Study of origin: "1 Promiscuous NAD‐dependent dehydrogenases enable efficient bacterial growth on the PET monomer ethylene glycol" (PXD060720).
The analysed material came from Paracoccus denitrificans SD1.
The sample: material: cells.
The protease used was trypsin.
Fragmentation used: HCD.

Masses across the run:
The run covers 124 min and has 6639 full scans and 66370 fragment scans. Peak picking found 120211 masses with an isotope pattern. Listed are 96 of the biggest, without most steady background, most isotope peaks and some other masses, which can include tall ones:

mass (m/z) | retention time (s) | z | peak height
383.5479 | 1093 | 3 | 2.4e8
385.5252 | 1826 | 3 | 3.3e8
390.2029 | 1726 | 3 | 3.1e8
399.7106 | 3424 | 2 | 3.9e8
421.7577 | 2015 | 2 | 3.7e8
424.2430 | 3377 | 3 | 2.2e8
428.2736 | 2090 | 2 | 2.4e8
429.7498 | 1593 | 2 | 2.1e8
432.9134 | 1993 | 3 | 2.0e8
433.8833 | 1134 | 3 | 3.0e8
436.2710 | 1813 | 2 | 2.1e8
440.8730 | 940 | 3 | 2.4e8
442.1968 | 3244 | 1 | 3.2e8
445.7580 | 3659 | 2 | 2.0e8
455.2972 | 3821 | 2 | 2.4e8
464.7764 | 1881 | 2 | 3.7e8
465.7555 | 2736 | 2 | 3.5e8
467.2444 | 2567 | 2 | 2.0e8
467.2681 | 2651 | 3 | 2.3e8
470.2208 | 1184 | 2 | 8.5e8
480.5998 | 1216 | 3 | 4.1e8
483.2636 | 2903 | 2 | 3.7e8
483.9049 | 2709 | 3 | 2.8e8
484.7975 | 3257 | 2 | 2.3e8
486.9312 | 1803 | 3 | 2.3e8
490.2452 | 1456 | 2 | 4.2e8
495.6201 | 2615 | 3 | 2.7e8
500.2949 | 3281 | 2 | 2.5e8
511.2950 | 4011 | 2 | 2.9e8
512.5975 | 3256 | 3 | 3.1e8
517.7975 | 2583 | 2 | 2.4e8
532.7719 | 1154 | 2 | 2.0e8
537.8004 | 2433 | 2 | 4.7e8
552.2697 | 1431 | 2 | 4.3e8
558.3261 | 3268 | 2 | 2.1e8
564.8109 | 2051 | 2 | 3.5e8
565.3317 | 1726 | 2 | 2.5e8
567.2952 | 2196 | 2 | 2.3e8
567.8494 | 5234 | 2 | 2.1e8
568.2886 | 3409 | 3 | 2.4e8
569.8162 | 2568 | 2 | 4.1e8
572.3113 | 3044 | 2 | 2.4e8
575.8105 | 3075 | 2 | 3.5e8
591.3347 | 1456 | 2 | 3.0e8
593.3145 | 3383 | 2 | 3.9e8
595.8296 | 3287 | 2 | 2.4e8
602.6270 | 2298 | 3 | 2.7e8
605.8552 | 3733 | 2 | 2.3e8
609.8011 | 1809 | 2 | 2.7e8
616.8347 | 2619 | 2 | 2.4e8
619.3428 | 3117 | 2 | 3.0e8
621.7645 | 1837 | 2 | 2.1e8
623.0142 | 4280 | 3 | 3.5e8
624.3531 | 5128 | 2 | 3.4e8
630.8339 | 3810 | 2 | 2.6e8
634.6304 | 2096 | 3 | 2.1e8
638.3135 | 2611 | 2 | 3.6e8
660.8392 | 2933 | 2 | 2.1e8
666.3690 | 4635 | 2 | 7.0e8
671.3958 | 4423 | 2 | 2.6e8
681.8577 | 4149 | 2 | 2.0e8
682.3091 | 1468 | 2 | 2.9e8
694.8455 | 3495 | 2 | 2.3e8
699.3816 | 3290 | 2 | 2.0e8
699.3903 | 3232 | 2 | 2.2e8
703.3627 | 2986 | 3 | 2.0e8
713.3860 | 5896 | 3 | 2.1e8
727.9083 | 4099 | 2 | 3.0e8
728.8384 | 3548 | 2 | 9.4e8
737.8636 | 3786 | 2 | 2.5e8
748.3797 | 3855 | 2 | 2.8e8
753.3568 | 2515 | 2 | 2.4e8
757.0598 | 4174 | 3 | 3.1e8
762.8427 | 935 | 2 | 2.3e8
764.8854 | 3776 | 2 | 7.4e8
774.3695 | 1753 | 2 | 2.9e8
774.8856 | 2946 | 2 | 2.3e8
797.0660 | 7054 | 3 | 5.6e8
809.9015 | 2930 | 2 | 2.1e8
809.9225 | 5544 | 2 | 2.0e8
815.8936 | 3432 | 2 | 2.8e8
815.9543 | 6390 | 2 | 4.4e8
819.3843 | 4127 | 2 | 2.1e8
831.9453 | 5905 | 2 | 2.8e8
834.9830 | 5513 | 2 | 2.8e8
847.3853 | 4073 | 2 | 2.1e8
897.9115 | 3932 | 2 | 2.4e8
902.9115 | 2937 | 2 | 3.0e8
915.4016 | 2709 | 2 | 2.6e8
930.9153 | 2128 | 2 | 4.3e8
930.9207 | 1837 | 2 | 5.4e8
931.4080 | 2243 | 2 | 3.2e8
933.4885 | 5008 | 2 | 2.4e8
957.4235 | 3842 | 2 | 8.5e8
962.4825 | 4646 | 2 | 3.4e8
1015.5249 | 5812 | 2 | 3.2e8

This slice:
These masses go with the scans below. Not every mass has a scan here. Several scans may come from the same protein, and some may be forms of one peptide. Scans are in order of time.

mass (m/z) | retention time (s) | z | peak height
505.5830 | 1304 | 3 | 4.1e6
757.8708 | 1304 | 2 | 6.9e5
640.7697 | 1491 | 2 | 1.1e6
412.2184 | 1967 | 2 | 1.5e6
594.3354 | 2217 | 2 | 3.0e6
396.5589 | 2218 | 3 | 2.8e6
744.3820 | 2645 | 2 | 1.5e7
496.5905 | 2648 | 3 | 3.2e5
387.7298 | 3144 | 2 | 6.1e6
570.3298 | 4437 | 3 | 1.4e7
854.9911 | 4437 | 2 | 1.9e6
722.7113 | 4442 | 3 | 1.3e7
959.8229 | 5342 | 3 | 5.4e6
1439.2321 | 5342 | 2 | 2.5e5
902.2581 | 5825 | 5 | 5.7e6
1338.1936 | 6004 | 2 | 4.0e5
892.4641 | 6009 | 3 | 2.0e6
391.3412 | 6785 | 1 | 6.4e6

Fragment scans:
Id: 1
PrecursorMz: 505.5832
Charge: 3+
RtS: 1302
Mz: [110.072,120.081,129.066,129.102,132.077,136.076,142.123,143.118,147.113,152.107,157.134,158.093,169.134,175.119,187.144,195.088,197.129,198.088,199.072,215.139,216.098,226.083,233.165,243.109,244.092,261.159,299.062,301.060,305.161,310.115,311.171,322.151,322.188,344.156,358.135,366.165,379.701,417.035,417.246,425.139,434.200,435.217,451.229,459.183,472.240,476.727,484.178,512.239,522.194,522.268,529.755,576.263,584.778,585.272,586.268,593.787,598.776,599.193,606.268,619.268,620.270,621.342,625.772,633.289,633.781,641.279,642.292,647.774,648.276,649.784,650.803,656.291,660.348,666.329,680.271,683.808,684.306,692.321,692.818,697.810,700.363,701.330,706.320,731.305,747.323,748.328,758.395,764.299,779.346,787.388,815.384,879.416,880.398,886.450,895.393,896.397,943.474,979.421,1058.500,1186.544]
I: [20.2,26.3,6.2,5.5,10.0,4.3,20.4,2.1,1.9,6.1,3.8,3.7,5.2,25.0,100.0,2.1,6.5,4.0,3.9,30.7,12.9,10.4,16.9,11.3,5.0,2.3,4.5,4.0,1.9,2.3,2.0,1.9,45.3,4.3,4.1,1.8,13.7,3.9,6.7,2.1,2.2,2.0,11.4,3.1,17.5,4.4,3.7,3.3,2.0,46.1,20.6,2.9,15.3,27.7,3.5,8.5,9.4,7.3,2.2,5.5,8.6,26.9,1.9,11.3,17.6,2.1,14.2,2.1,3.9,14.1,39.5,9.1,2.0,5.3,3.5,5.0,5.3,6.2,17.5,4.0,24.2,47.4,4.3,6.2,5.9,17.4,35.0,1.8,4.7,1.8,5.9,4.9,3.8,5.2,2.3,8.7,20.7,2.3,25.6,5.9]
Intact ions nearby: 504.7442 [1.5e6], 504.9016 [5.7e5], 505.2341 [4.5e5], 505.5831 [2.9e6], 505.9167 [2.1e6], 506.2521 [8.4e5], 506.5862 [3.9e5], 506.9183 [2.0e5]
Peptide call: ITNQDGQHVAEFR (confident, 99%)
Interpreted peaks: 110.072: immonium H | 120.081: immonium F | 158.093: y1-17 | 175.119: y1 | 187.144: a2 | 197.129: b2-18 | 198.088: internal TN-18 | 215.139: b2 | 216.098: internal TN | 243.109: internal NQ | 244.092: internal QD | 305.161: y2-17 | 311.171: y5^2 | 322.188: y2 | 344.156: internal TNQ | 358.135: internal NQD | 379.701: y6^2 | 434.200: y3-17 | 435.217: y7-17^2 | 451.229: y3 | 459.183: internal TNQD | 472.240: y8^2 | 522.268: y4 | 529.755: y9^2 | 584.778: y10-18^2 | 585.272: y10-17^2 | 593.787: y10^2 | 621.342: y5 | 642.292: y11-17^2 | 650.803: y11^2 | 692.321: y12-18^2 | 692.818: y12-17^2 | 701.330: y12^2 | 758.395: y6 | 886.450: y7 | 943.474: y8 | 1058.500: y9

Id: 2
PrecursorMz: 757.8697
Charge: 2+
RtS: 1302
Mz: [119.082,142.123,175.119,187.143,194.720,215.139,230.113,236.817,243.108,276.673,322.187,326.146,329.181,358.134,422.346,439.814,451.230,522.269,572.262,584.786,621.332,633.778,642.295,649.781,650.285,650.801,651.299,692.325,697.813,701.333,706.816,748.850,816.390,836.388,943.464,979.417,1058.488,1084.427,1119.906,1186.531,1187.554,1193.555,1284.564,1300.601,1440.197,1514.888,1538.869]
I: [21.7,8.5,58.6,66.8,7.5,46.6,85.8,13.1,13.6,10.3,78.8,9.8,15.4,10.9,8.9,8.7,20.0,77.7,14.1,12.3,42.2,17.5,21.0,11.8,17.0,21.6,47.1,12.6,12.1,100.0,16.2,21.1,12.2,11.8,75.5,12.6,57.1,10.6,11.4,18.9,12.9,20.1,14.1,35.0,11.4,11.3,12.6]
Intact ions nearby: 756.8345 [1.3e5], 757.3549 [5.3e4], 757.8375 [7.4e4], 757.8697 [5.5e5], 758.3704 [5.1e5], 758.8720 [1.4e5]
Same neutral mass as scan 1, in a different charge state and at about the same time. Shared peaks include that scan's y2, y3, y4, y5, y8, y9, y11^2 and y12^2.
Peptide call: ITNQDGQHVAEFR (confident, 99%)
Interpreted peaks: 175.119: y1 | 187.143: a2 | 215.139: b2 | 243.108: internal NQ | 322.187: y2 | 329.181: b3 | 358.134: internal NQD | 451.230: y3 | 522.269: y4 | 572.262: b5 | 584.786: y10-18^2 | 621.332: y5 | 642.295: y11-17^2 | 650.801: y11^2 | 692.325: y12-18^2 | 701.333: y12^2 | 943.464: y8 | 1058.488: y9 | 1193.555: b11 | 1300.601: y11

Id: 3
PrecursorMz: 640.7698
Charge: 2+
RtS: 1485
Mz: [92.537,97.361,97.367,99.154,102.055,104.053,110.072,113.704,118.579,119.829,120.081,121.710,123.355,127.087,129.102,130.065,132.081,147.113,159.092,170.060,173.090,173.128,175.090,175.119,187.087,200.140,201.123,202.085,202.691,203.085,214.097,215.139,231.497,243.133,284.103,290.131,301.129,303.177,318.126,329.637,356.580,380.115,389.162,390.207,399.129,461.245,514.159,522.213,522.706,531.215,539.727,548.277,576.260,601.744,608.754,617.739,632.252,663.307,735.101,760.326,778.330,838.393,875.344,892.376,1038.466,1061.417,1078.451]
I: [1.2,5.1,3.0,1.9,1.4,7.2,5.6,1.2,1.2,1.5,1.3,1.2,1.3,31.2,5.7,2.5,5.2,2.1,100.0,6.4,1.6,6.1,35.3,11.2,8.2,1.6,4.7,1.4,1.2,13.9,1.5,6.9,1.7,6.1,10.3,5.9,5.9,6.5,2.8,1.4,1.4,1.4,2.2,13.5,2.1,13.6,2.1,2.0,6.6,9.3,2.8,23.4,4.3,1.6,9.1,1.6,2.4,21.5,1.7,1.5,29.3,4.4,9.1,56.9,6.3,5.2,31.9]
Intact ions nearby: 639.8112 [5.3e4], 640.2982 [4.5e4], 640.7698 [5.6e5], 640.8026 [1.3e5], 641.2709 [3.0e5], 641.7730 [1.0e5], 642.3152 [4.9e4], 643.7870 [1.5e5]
Peptide call: AMWNDDSASQR (confident, 99%)
Interpreted peaks: 104.053: immonium M | 159.092: immonium W | 175.090: a2 | 175.119: y1 | 203.085: b2 | 290.131: internal MW-28 | 301.129: internal WN | 303.177: y2 | 318.126: internal MW | 389.162: b3 | 390.207: y3 | 461.245: y4 | 531.215: y9-17^2 | 539.727: y9^2 | 548.277: y5 | 632.252: parent-17^2 | 663.307: y6 | 760.326: y7-18 | 778.330: y7 | 875.344: y8-17 | 892.376: y8 | 1061.417: y9-17 | 1078.451: y9

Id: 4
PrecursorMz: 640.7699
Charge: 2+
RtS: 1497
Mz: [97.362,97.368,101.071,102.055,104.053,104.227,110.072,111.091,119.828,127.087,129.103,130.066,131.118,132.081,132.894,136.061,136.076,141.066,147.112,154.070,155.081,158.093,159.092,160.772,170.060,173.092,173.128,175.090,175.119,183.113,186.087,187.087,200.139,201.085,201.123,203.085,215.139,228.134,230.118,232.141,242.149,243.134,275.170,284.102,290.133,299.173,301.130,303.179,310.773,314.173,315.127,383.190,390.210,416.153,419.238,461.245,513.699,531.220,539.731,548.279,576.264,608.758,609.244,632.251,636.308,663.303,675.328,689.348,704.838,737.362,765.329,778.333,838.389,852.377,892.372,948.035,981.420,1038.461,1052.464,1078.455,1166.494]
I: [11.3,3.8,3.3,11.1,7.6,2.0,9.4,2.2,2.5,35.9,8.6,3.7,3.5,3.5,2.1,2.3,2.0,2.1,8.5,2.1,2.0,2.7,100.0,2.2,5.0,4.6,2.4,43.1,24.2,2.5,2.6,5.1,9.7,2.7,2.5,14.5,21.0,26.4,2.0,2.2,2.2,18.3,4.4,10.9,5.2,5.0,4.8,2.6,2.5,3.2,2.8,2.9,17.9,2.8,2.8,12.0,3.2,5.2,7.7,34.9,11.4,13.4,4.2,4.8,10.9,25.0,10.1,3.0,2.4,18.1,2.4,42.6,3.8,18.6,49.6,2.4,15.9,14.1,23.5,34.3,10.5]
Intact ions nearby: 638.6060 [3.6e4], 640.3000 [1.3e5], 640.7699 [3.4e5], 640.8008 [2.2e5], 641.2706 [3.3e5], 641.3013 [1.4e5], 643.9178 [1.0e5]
The same precursor as scan 3 and at about the same time. Recurring here: that scan's y3, y4, y5, y6, y7, y8, y9 and y9^2.
Peptide call: AMWNDDSASQR (confident, 99%)
Interpreted peaks: 101.071: immonium Q | 104.053: immonium M | 158.093: y1-17 | 159.092: immonium W | 175.090: a2 | 175.119: y1 | 203.085: b2 | 301.130: internal WN | 303.179: y2 | 390.210: y3 | 461.245: y4 | 531.220: y9-17^2 | 539.731: y9^2 | 548.279: y5 | 632.251: parent-17^2 | 663.303: y6 | 778.333: y7 | 892.372: y8 | 1078.455: y9
Probable second peptide in the scan: LEAEYVGEDGAK (2+), giving 147.112: y1 | 243.134: b2 | 275.170: y3 | 314.173: b3 | 576.264: y6 | 675.328: y7 | 838.389: y8

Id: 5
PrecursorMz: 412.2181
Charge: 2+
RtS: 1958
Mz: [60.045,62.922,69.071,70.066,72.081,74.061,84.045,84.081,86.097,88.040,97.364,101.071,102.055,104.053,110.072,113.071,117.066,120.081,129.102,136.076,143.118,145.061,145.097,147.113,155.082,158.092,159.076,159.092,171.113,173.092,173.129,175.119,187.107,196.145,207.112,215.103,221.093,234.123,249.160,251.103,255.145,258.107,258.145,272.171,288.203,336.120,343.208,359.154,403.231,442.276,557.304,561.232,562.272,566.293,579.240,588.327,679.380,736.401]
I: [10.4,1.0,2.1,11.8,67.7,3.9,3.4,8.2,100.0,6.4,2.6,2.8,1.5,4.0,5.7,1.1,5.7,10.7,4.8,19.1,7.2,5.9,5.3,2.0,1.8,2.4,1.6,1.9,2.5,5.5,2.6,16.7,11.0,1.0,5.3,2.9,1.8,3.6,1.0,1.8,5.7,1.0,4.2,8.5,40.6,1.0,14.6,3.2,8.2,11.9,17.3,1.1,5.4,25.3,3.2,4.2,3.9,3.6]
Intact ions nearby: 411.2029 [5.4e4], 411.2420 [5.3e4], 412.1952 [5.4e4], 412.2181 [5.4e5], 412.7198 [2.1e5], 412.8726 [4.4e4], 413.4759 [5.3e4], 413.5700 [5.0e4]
Peptide call: SGIYDIR (confident, 99%)
Interpreted peaks: 60.045: a1 | 86.097: immonium L/I | 88.040: immonium D | 117.066: a2 | 136.076: immonium Y | 143.118: internal GI-28 | 145.061: b2 | 158.092: y1-17 | 171.113: internal GI | 175.119: y1 | 258.145: b3 | 288.203: y2 | 403.231: y3 | 566.293: y4 | 679.380: y5 | 736.401: y6

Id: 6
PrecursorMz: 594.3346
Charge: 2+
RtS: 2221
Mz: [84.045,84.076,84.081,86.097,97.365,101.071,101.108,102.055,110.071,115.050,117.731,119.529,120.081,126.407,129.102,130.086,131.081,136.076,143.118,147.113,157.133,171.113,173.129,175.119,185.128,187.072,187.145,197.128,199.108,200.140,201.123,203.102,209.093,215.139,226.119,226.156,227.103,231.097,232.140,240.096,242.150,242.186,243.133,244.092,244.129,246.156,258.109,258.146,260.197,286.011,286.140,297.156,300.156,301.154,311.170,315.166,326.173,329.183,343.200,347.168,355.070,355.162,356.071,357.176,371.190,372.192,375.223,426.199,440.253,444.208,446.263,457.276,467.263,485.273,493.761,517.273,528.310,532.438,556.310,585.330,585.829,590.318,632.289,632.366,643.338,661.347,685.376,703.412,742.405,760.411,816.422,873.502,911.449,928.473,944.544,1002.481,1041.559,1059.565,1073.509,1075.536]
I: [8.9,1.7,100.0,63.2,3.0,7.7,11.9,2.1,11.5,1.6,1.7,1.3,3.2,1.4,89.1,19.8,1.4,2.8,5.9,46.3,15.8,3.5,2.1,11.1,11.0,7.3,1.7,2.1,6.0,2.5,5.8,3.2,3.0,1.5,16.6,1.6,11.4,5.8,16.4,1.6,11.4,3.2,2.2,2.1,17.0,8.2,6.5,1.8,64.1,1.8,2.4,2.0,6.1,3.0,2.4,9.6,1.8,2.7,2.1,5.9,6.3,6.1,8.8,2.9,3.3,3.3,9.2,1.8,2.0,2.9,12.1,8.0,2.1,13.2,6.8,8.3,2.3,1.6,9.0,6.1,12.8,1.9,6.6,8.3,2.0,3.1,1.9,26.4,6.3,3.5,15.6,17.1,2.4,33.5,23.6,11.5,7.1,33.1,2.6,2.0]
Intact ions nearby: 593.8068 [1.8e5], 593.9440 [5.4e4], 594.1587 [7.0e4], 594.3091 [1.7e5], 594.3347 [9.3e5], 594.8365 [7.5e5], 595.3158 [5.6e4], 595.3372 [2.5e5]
Peptide call: KDAGIASVADLK (confident, 99%)
Interpreted peaks: 84.081: immonium K-17 | 86.097: immonium L/I | 101.108: a1 | 129.102: y1-18 | 130.086: y1-17 | 143.118: internal GI-28 | 147.113: y1 | 157.133: internal IA-28 | 171.113: internal GI | 185.128: internal IA | 187.072: internal DA | 226.119: b2-18 | 227.103: b2-17 | 242.150: internal AGI | 242.186: y2-18 | 244.092: internal DAG | 244.129: b2 | 258.146: internal ASV | 260.197: y2 | 286.140: internal VAD | 297.156: b3-18 | 300.156: internal ADL | 315.166: b3 | 329.183: internal GIAS | 343.200: y7-18^2 | 355.162: b4-17 | 357.176: internal DAGI | 372.192: b4 | 375.223: y3 | 446.263: y4 | 457.276: a5 | 467.263: b5-18 | 485.273: b5 | 528.310: y5-17 | 556.310: b6 | 585.330: parent-18^2 | 585.829: parent-17^2 | 632.366: y6 | 643.338: b7 | 742.405: b8 | 873.502: y9 | 911.449: b10-17 | 928.473: b10 | 944.544: y10 | 1041.559: b11 | 1059.565: y11

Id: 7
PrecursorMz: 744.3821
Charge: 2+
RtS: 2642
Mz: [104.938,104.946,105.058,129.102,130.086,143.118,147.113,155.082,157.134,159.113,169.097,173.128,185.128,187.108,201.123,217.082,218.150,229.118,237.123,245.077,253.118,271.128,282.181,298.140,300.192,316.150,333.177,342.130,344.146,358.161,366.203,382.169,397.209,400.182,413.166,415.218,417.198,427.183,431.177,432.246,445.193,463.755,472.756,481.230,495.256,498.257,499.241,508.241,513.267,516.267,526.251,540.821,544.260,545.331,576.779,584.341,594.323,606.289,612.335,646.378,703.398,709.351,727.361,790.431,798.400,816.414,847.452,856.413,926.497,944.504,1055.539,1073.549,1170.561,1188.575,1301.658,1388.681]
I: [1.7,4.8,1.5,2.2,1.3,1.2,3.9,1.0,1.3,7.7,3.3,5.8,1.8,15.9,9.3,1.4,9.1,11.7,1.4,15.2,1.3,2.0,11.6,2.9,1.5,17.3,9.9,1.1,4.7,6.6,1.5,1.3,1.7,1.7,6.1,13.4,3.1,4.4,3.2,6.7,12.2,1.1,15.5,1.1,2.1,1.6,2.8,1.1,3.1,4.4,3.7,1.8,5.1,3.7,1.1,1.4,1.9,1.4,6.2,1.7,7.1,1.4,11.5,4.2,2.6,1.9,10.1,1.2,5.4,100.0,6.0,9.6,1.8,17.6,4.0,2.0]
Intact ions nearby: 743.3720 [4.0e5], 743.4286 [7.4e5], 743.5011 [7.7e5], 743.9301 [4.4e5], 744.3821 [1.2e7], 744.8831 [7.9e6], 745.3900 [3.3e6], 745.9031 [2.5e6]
Peptide call: VSLDEPGSGTLVDAK (confident, 99%)
Interpreted peaks: 129.102: y1-18 | 130.086: y1-17 | 147.113: y1 | 155.082: internal PG | 159.113: a2 | 169.097: b2-18 | 187.108: b2 | 201.123: y2-17 | 217.082: internal DE-28 | 218.150: y2 | 229.118: internal LD | 245.077: internal DE | 282.181: b3-18 | 300.192: b3 | 316.150: y3-17 | 333.177: y3 | 342.130: internal DEP | 358.161: internal LDE | 397.209: b4-18 | 400.182: internal PGSGT | 415.218: b4 | 432.246: y4 | 445.193: internal SLDE | 463.755: y10-18^2 | 472.756: y10^2 | 513.267: internal PGSGTL | 516.267: a5 | 526.251: b5-18 | 544.260: b5 | 545.331: y5 | 646.378: y6 | 703.398: y7 | 790.431: y8 | 847.452: y9 | 926.497: y10-18 | 944.504: y10 | 1055.539: y11-18 | 1073.549: y11 | 1170.561: y12-18 | 1188.575: y12 | 1301.658: y13 | 1388.681: y14

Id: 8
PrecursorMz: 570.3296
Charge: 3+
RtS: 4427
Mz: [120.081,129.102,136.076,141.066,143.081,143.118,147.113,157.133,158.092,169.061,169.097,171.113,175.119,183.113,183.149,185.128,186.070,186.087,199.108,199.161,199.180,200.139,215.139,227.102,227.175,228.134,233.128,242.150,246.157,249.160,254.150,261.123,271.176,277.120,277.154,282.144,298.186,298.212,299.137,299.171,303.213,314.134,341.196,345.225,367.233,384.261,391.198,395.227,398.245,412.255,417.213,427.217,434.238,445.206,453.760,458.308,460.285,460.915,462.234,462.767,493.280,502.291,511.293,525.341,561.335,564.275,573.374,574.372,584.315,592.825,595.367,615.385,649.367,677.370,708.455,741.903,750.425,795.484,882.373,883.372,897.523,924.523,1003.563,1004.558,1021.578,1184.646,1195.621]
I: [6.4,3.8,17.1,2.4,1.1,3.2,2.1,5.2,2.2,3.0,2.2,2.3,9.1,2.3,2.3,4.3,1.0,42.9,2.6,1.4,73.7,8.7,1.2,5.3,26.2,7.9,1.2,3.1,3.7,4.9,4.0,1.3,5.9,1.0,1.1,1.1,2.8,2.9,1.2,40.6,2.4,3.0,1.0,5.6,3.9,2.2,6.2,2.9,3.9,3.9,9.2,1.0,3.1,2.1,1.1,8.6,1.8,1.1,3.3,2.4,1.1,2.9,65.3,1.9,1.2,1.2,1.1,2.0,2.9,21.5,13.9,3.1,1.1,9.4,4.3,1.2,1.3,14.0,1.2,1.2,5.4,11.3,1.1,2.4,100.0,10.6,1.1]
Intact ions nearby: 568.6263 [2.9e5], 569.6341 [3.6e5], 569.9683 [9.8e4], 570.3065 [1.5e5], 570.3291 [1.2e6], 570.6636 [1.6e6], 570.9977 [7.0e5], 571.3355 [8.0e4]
Peptide call: LIANLYPESIHLVAR (confident, 99%)
Interpreted peaks: 136.076: immonium Y | 143.118: internal VA-28 | 157.133: internal IA-28 | 158.092: y1-17 | 171.113: internal VA | 175.119: y1 | 185.128: internal IA | 186.087: internal AN | 199.108: internal PE-28 | 199.180: a2 | 200.139: internal NL-28 | 227.102: internal PE | 227.175: b2 | 228.134: internal NL | 233.128: internal YP-28 | 246.157: y2 | 249.160: internal LY-28 | 261.123: internal YP | 277.154: internal LY | 298.186: y5^2 | 298.212: b3 | 299.171: internal IAN | 314.134: internal PES | 345.225: y3 | 384.261: a4 | 391.198: internal NLY | 395.227: b4-17 | 398.245: y7^2 | 412.255: b4 | 427.217: internal PESI | 453.760: y8-18^2 | 458.308: y4 | 462.234: internal ANLY | 462.767: y8^2 | 502.291: y9-18^2 | 511.293: y9^2 | 525.341: b5 | 564.275: internal PESIH | 584.315: y10-17^2 | 592.825: y10^2 | 595.367: y5 | 649.367: y11^2 | 708.455: y6 | 741.903: y13^2 | 795.484: y7 | 924.523: y8 | 1003.563: y9-18 | 1004.558: y9-17 | 1021.578: y9 | 1184.646: y10

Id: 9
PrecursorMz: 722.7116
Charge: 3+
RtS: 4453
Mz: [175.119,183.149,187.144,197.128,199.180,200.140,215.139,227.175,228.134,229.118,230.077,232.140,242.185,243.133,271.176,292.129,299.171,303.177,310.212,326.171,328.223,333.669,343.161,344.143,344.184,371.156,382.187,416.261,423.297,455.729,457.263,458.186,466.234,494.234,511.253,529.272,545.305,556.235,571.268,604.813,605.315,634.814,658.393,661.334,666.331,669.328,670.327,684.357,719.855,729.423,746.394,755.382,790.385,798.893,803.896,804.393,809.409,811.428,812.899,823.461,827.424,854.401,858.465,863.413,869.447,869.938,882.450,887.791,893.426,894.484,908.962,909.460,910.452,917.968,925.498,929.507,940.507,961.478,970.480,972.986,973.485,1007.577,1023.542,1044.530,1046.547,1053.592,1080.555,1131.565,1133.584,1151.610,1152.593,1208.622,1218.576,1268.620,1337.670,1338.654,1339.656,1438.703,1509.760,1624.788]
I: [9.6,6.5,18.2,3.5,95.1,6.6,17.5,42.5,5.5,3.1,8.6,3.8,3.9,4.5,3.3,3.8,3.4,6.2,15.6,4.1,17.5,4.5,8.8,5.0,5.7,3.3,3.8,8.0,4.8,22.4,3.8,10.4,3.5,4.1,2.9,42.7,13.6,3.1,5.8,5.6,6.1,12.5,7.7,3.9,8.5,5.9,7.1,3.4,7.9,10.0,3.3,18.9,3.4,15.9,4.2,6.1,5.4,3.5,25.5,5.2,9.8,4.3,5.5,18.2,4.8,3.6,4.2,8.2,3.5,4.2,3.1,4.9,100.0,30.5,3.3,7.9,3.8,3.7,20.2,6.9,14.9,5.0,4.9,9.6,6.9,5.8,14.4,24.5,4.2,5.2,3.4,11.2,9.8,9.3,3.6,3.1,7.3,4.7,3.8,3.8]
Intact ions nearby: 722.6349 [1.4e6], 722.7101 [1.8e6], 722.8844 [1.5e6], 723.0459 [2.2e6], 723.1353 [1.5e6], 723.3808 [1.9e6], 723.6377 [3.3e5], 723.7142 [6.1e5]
Peptide call: LITLESATEGAGIPFHPGAER (confident, 99%)
Interpreted peaks: 175.119: y1 | 187.144: internal IT-28 | 197.128: internal IT-18 | 199.180: a2 | 215.139: internal IT | 227.175: b2 | 243.133: internal LE | 299.171: internal GAGI | 310.212: b3-18 | 326.171: internal TLE-18 | 328.223: b3 | 333.669: y6^2 | 344.184: internal TLE | 382.187: internal PFH | 423.297: b4-18 | 455.729: y8^2 | 457.263: internal ITLE | 529.272: y5 | 604.813: y12^2 | 605.315: y12^2+i | 666.331: y6 | 669.328: y13^2 | 719.855: y14^2 | 755.382: y15^2 | 790.385: y16-17^2 | 798.893: y16^2 | 854.401: y17-18^2 | 863.413: y17^2 | 893.426: y8-17 | 910.452: y8 | 940.507: b9-18 | 961.478: y19-18^2 | 970.480: y19^2 | 1023.542: y9 | 1080.555: y10 | 1133.584: y11-18 | 1151.610: y11 | 1208.622: y12 | 1337.670: y13 | 1438.703: y14 | 1509.760: y15

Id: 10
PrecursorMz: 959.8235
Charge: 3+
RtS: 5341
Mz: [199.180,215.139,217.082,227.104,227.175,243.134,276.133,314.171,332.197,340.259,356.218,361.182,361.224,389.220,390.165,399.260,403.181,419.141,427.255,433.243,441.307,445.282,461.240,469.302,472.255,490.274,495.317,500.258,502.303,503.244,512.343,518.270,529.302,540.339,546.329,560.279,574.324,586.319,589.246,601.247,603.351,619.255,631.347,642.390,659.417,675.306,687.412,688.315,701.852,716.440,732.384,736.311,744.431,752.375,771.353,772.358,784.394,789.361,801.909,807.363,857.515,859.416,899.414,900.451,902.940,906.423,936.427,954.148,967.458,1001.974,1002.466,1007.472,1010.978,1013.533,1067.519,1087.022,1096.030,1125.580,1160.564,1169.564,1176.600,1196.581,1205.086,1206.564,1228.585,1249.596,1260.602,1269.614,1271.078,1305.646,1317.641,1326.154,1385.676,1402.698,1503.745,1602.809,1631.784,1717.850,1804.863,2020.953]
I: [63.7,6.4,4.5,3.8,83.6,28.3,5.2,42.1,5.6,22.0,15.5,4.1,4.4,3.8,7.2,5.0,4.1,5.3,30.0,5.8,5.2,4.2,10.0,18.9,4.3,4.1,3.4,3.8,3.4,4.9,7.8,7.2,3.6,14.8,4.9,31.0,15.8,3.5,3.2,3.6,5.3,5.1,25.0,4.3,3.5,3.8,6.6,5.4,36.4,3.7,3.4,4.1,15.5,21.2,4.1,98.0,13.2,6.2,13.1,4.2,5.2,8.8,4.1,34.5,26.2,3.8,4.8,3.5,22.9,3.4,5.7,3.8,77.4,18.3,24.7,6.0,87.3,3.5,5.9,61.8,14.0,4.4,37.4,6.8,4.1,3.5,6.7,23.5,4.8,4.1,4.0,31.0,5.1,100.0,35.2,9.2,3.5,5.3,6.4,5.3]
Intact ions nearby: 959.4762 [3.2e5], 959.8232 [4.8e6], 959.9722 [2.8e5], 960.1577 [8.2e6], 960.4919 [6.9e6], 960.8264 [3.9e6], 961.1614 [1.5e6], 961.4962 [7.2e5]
Peptide call: IILEAFGLSESDVTPEYLKPDQAADR (confident, 99%)
Interpreted peaks: 199.180: a2 | 215.139: internal LE-28 | 217.082: internal SE | 227.104: internal PE | 227.175: b2 | 243.134: internal LE | 276.133: internal AFG | 314.171: internal LEA | 340.259: b3 | 356.218: internal ILE | 361.182: y3 | 389.220: internal AFGL | 390.165: internal PEY | 403.181: internal SDVT | 419.141: internal SESD | 427.255: internal ILEA | 441.307: a4 | 461.240: internal LEAF | 469.302: b4 | 502.303: internal YLKP | 512.343: a5 | 540.339: b5 | 560.279: y5 | 631.347: internal PEYLK | 659.417: a6 | 675.306: y6 | 687.412: b6 | 701.852: y12^2 | 716.440: a7 | 744.431: b7 | 752.375: y13^2 | 772.358: y7 | 801.909: y14^2 | 857.515: b8 | 859.416: y15^2 | 900.451: y8 | 902.940: y16^2 | 954.148: parent-17^3 | 967.458: y17^2 | 1001.974: y18-18^2 | 1002.466: y18-17^2 | 1010.978: y18^2 | 1013.533: y9 | 1067.519: y19^2 | 1087.022: y20-18^2 | 1096.030: y20^2 | 1160.564: y21-18^2 | 1169.564: y21^2 | 1176.600: y10 | 1205.086: y22^2 | 1260.602: y23-18^2 | 1269.614: y23^2 | 1305.646: y11 | 1317.641: y24-17^2 | 1326.154: y24^2 | 1385.676: y12-17 | 1402.698: y12 | 1503.745: y13 | 1602.809: y14 | 1717.850: y15 | 1804.863: y16 | 2020.953: y18

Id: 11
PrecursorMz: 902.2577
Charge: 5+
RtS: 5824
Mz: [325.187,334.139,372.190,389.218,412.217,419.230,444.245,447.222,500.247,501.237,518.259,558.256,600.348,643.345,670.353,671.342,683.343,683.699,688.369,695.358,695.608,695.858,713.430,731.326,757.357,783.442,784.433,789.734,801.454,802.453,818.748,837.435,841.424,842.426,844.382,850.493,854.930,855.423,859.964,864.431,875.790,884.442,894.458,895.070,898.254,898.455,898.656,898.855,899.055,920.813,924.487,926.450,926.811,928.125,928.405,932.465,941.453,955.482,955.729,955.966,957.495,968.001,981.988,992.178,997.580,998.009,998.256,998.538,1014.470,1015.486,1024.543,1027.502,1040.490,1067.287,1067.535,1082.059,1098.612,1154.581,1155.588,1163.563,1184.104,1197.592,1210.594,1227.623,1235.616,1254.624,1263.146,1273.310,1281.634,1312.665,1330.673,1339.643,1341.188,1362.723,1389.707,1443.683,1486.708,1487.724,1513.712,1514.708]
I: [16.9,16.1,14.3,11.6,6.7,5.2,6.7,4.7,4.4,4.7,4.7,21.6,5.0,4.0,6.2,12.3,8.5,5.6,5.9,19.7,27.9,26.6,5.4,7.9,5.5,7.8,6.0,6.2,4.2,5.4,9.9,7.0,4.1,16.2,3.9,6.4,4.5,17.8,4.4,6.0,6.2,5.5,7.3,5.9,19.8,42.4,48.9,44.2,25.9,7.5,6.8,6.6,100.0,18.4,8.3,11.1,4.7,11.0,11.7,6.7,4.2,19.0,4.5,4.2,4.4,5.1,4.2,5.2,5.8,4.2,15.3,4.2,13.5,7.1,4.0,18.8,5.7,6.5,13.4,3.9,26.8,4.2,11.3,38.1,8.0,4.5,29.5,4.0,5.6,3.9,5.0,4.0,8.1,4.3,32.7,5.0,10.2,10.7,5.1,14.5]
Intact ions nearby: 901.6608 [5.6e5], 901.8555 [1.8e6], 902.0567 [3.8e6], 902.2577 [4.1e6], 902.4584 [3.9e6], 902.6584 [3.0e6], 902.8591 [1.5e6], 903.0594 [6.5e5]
Peptide call: no reliable match

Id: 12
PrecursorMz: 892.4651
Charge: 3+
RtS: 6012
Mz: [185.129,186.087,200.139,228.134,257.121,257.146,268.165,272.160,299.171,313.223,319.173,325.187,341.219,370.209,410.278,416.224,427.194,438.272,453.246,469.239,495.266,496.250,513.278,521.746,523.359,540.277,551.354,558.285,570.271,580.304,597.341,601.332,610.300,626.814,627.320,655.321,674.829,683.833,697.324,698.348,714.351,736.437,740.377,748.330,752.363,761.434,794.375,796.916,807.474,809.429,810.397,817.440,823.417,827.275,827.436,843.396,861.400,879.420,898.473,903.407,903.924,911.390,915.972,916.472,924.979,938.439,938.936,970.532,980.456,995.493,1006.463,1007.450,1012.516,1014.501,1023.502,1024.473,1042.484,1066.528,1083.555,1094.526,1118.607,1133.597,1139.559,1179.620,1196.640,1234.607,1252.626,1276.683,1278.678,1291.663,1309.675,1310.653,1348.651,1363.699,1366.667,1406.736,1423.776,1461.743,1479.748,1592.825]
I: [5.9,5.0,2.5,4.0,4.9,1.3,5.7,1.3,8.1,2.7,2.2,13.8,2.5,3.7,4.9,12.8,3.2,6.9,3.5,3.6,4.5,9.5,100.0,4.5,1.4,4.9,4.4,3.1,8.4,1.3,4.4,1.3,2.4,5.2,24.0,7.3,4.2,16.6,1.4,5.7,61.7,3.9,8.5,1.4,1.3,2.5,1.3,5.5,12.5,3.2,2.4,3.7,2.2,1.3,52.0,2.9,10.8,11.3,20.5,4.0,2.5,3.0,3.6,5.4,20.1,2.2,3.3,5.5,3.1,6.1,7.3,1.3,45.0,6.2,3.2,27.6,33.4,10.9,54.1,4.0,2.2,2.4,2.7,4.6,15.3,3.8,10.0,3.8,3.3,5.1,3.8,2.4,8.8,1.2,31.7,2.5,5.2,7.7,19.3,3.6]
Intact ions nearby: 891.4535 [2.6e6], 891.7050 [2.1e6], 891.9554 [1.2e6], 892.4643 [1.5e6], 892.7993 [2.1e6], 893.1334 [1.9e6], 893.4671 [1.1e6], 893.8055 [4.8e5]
Peptide call: IGTGGTAGTYYPIGGLIANAISNPPGSR (confident, 99%)
Interpreted peaks: 185.129: internal IA | 186.087: internal AN | 228.134: internal IGG | 257.146: y5^2 | 268.165: internal PIG | 272.160: b3 | 299.171: internal IAN | 319.173: y3 | 325.187: internal PIGG | 341.219: internal IGGL | 370.209: internal IANA | 416.224: y4 | 438.272: internal PIGGL | 469.239: b6-18 | 495.266: y5-18 | 496.250: y5-17 | 513.278: y5 | 540.277: b7-18 | 551.354: internal PIGGLI | 558.285: b7 | 610.300: y6-17 | 627.320: y6 | 697.324: y7-17 | 698.348: b9-18 | 714.351: y7 | 809.429: y8-18 | 827.436: y8 | 879.420: b10 | 898.473: y9 | 995.493: y10-17 | 1012.516: y10 | 1024.473: b11-18 | 1042.484: b11 | 1066.528: y11-17 | 1083.555: y11 | 1179.620: y12-17 | 1196.640: y12 | 1234.607: b13-18 | 1252.626: b13 | 1348.651: b15-18 | 1366.667: b15 | 1406.736: y15-17 | 1423.776: y15 | 1461.743: b16-18 | 1479.748: b16 | 1592.825: b17

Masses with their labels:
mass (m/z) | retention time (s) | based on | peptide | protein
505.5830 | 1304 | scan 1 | ITNQDGQHVAEFR | Phenylacetic acid degradation protein PaaD (A1BBG7)
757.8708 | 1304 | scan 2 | ITNQDGQHVAEFR | Phenylacetic acid degradation protein PaaD (A1BBG7)
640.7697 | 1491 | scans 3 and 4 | AMWNDDSASQR | Phenylacetic acid degradation protein PaaD (A1BBG7)
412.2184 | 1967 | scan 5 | SGIYDIR | Phenylacetic acid degradation protein PaaD (A1BBG7)
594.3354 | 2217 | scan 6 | KDAGIASVADLK | TRAP transporter solute receptor, TAXI family (A1AZT2)
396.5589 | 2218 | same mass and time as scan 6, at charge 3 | KDAGIASVADLK | TRAP transporter solute receptor, TAXI family (A1AZT2)
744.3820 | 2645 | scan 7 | VSLDEPGSGTLVDAK | TRAP transporter solute receptor, TAXI family (A1AZT2)
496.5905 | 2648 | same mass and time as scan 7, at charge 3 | VSLDEPGSGTLVDAK | TRAP transporter solute receptor, TAXI family (A1AZT2)
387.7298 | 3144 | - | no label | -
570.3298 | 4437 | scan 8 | LIANLYPESIHLVAR | TRAP transporter solute receptor, TAXI family (A1AZT2)
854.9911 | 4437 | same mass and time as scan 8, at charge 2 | LIANLYPESIHLVAR | TRAP transporter solute receptor, TAXI family (A1AZT2)
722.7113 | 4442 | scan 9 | LITLESATEGAGIPFHPGAER | TRAP transporter solute receptor, TAXI family (A1AZT2)
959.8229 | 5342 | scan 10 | IILEAFGLSESDVTPEYLKPDQAADR | TRAP transporter solute receptor, TAXI family (A1AZT2)
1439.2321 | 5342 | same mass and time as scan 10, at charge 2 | IILEAFGLSESDVTPEYLKPDQAADR | TRAP transporter solute receptor, TAXI family (A1AZT2)
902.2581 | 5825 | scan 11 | no label | -
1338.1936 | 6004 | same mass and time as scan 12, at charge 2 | IGTGGTAGTYYPIGGLIANAISNPPGSR | TRAP transporter solute receptor, TAXI family (A1AZT2)
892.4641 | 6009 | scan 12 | IGTGGTAGTYYPIGGLIANAISNPPGSR | TRAP transporter solute receptor, TAXI family (A1AZT2)
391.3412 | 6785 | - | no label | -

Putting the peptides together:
- Scans 1, 2, 3, 4 and 5: 3 peptides of Phenylacetic acid degradation protein PaaD (Pden_4800, A1BBG7). These scans cover residues 24-34 and 120-139 of its 154 residues.
- Scans 6, 7, 8, 9, 10 and 12: 6 peptides of TRAP transporter solute receptor, TAXI family (Pden_0664, A1AZT2). These scans cover residues 30-57, 123-149, 153-193 and 304-324 of its 333 residues.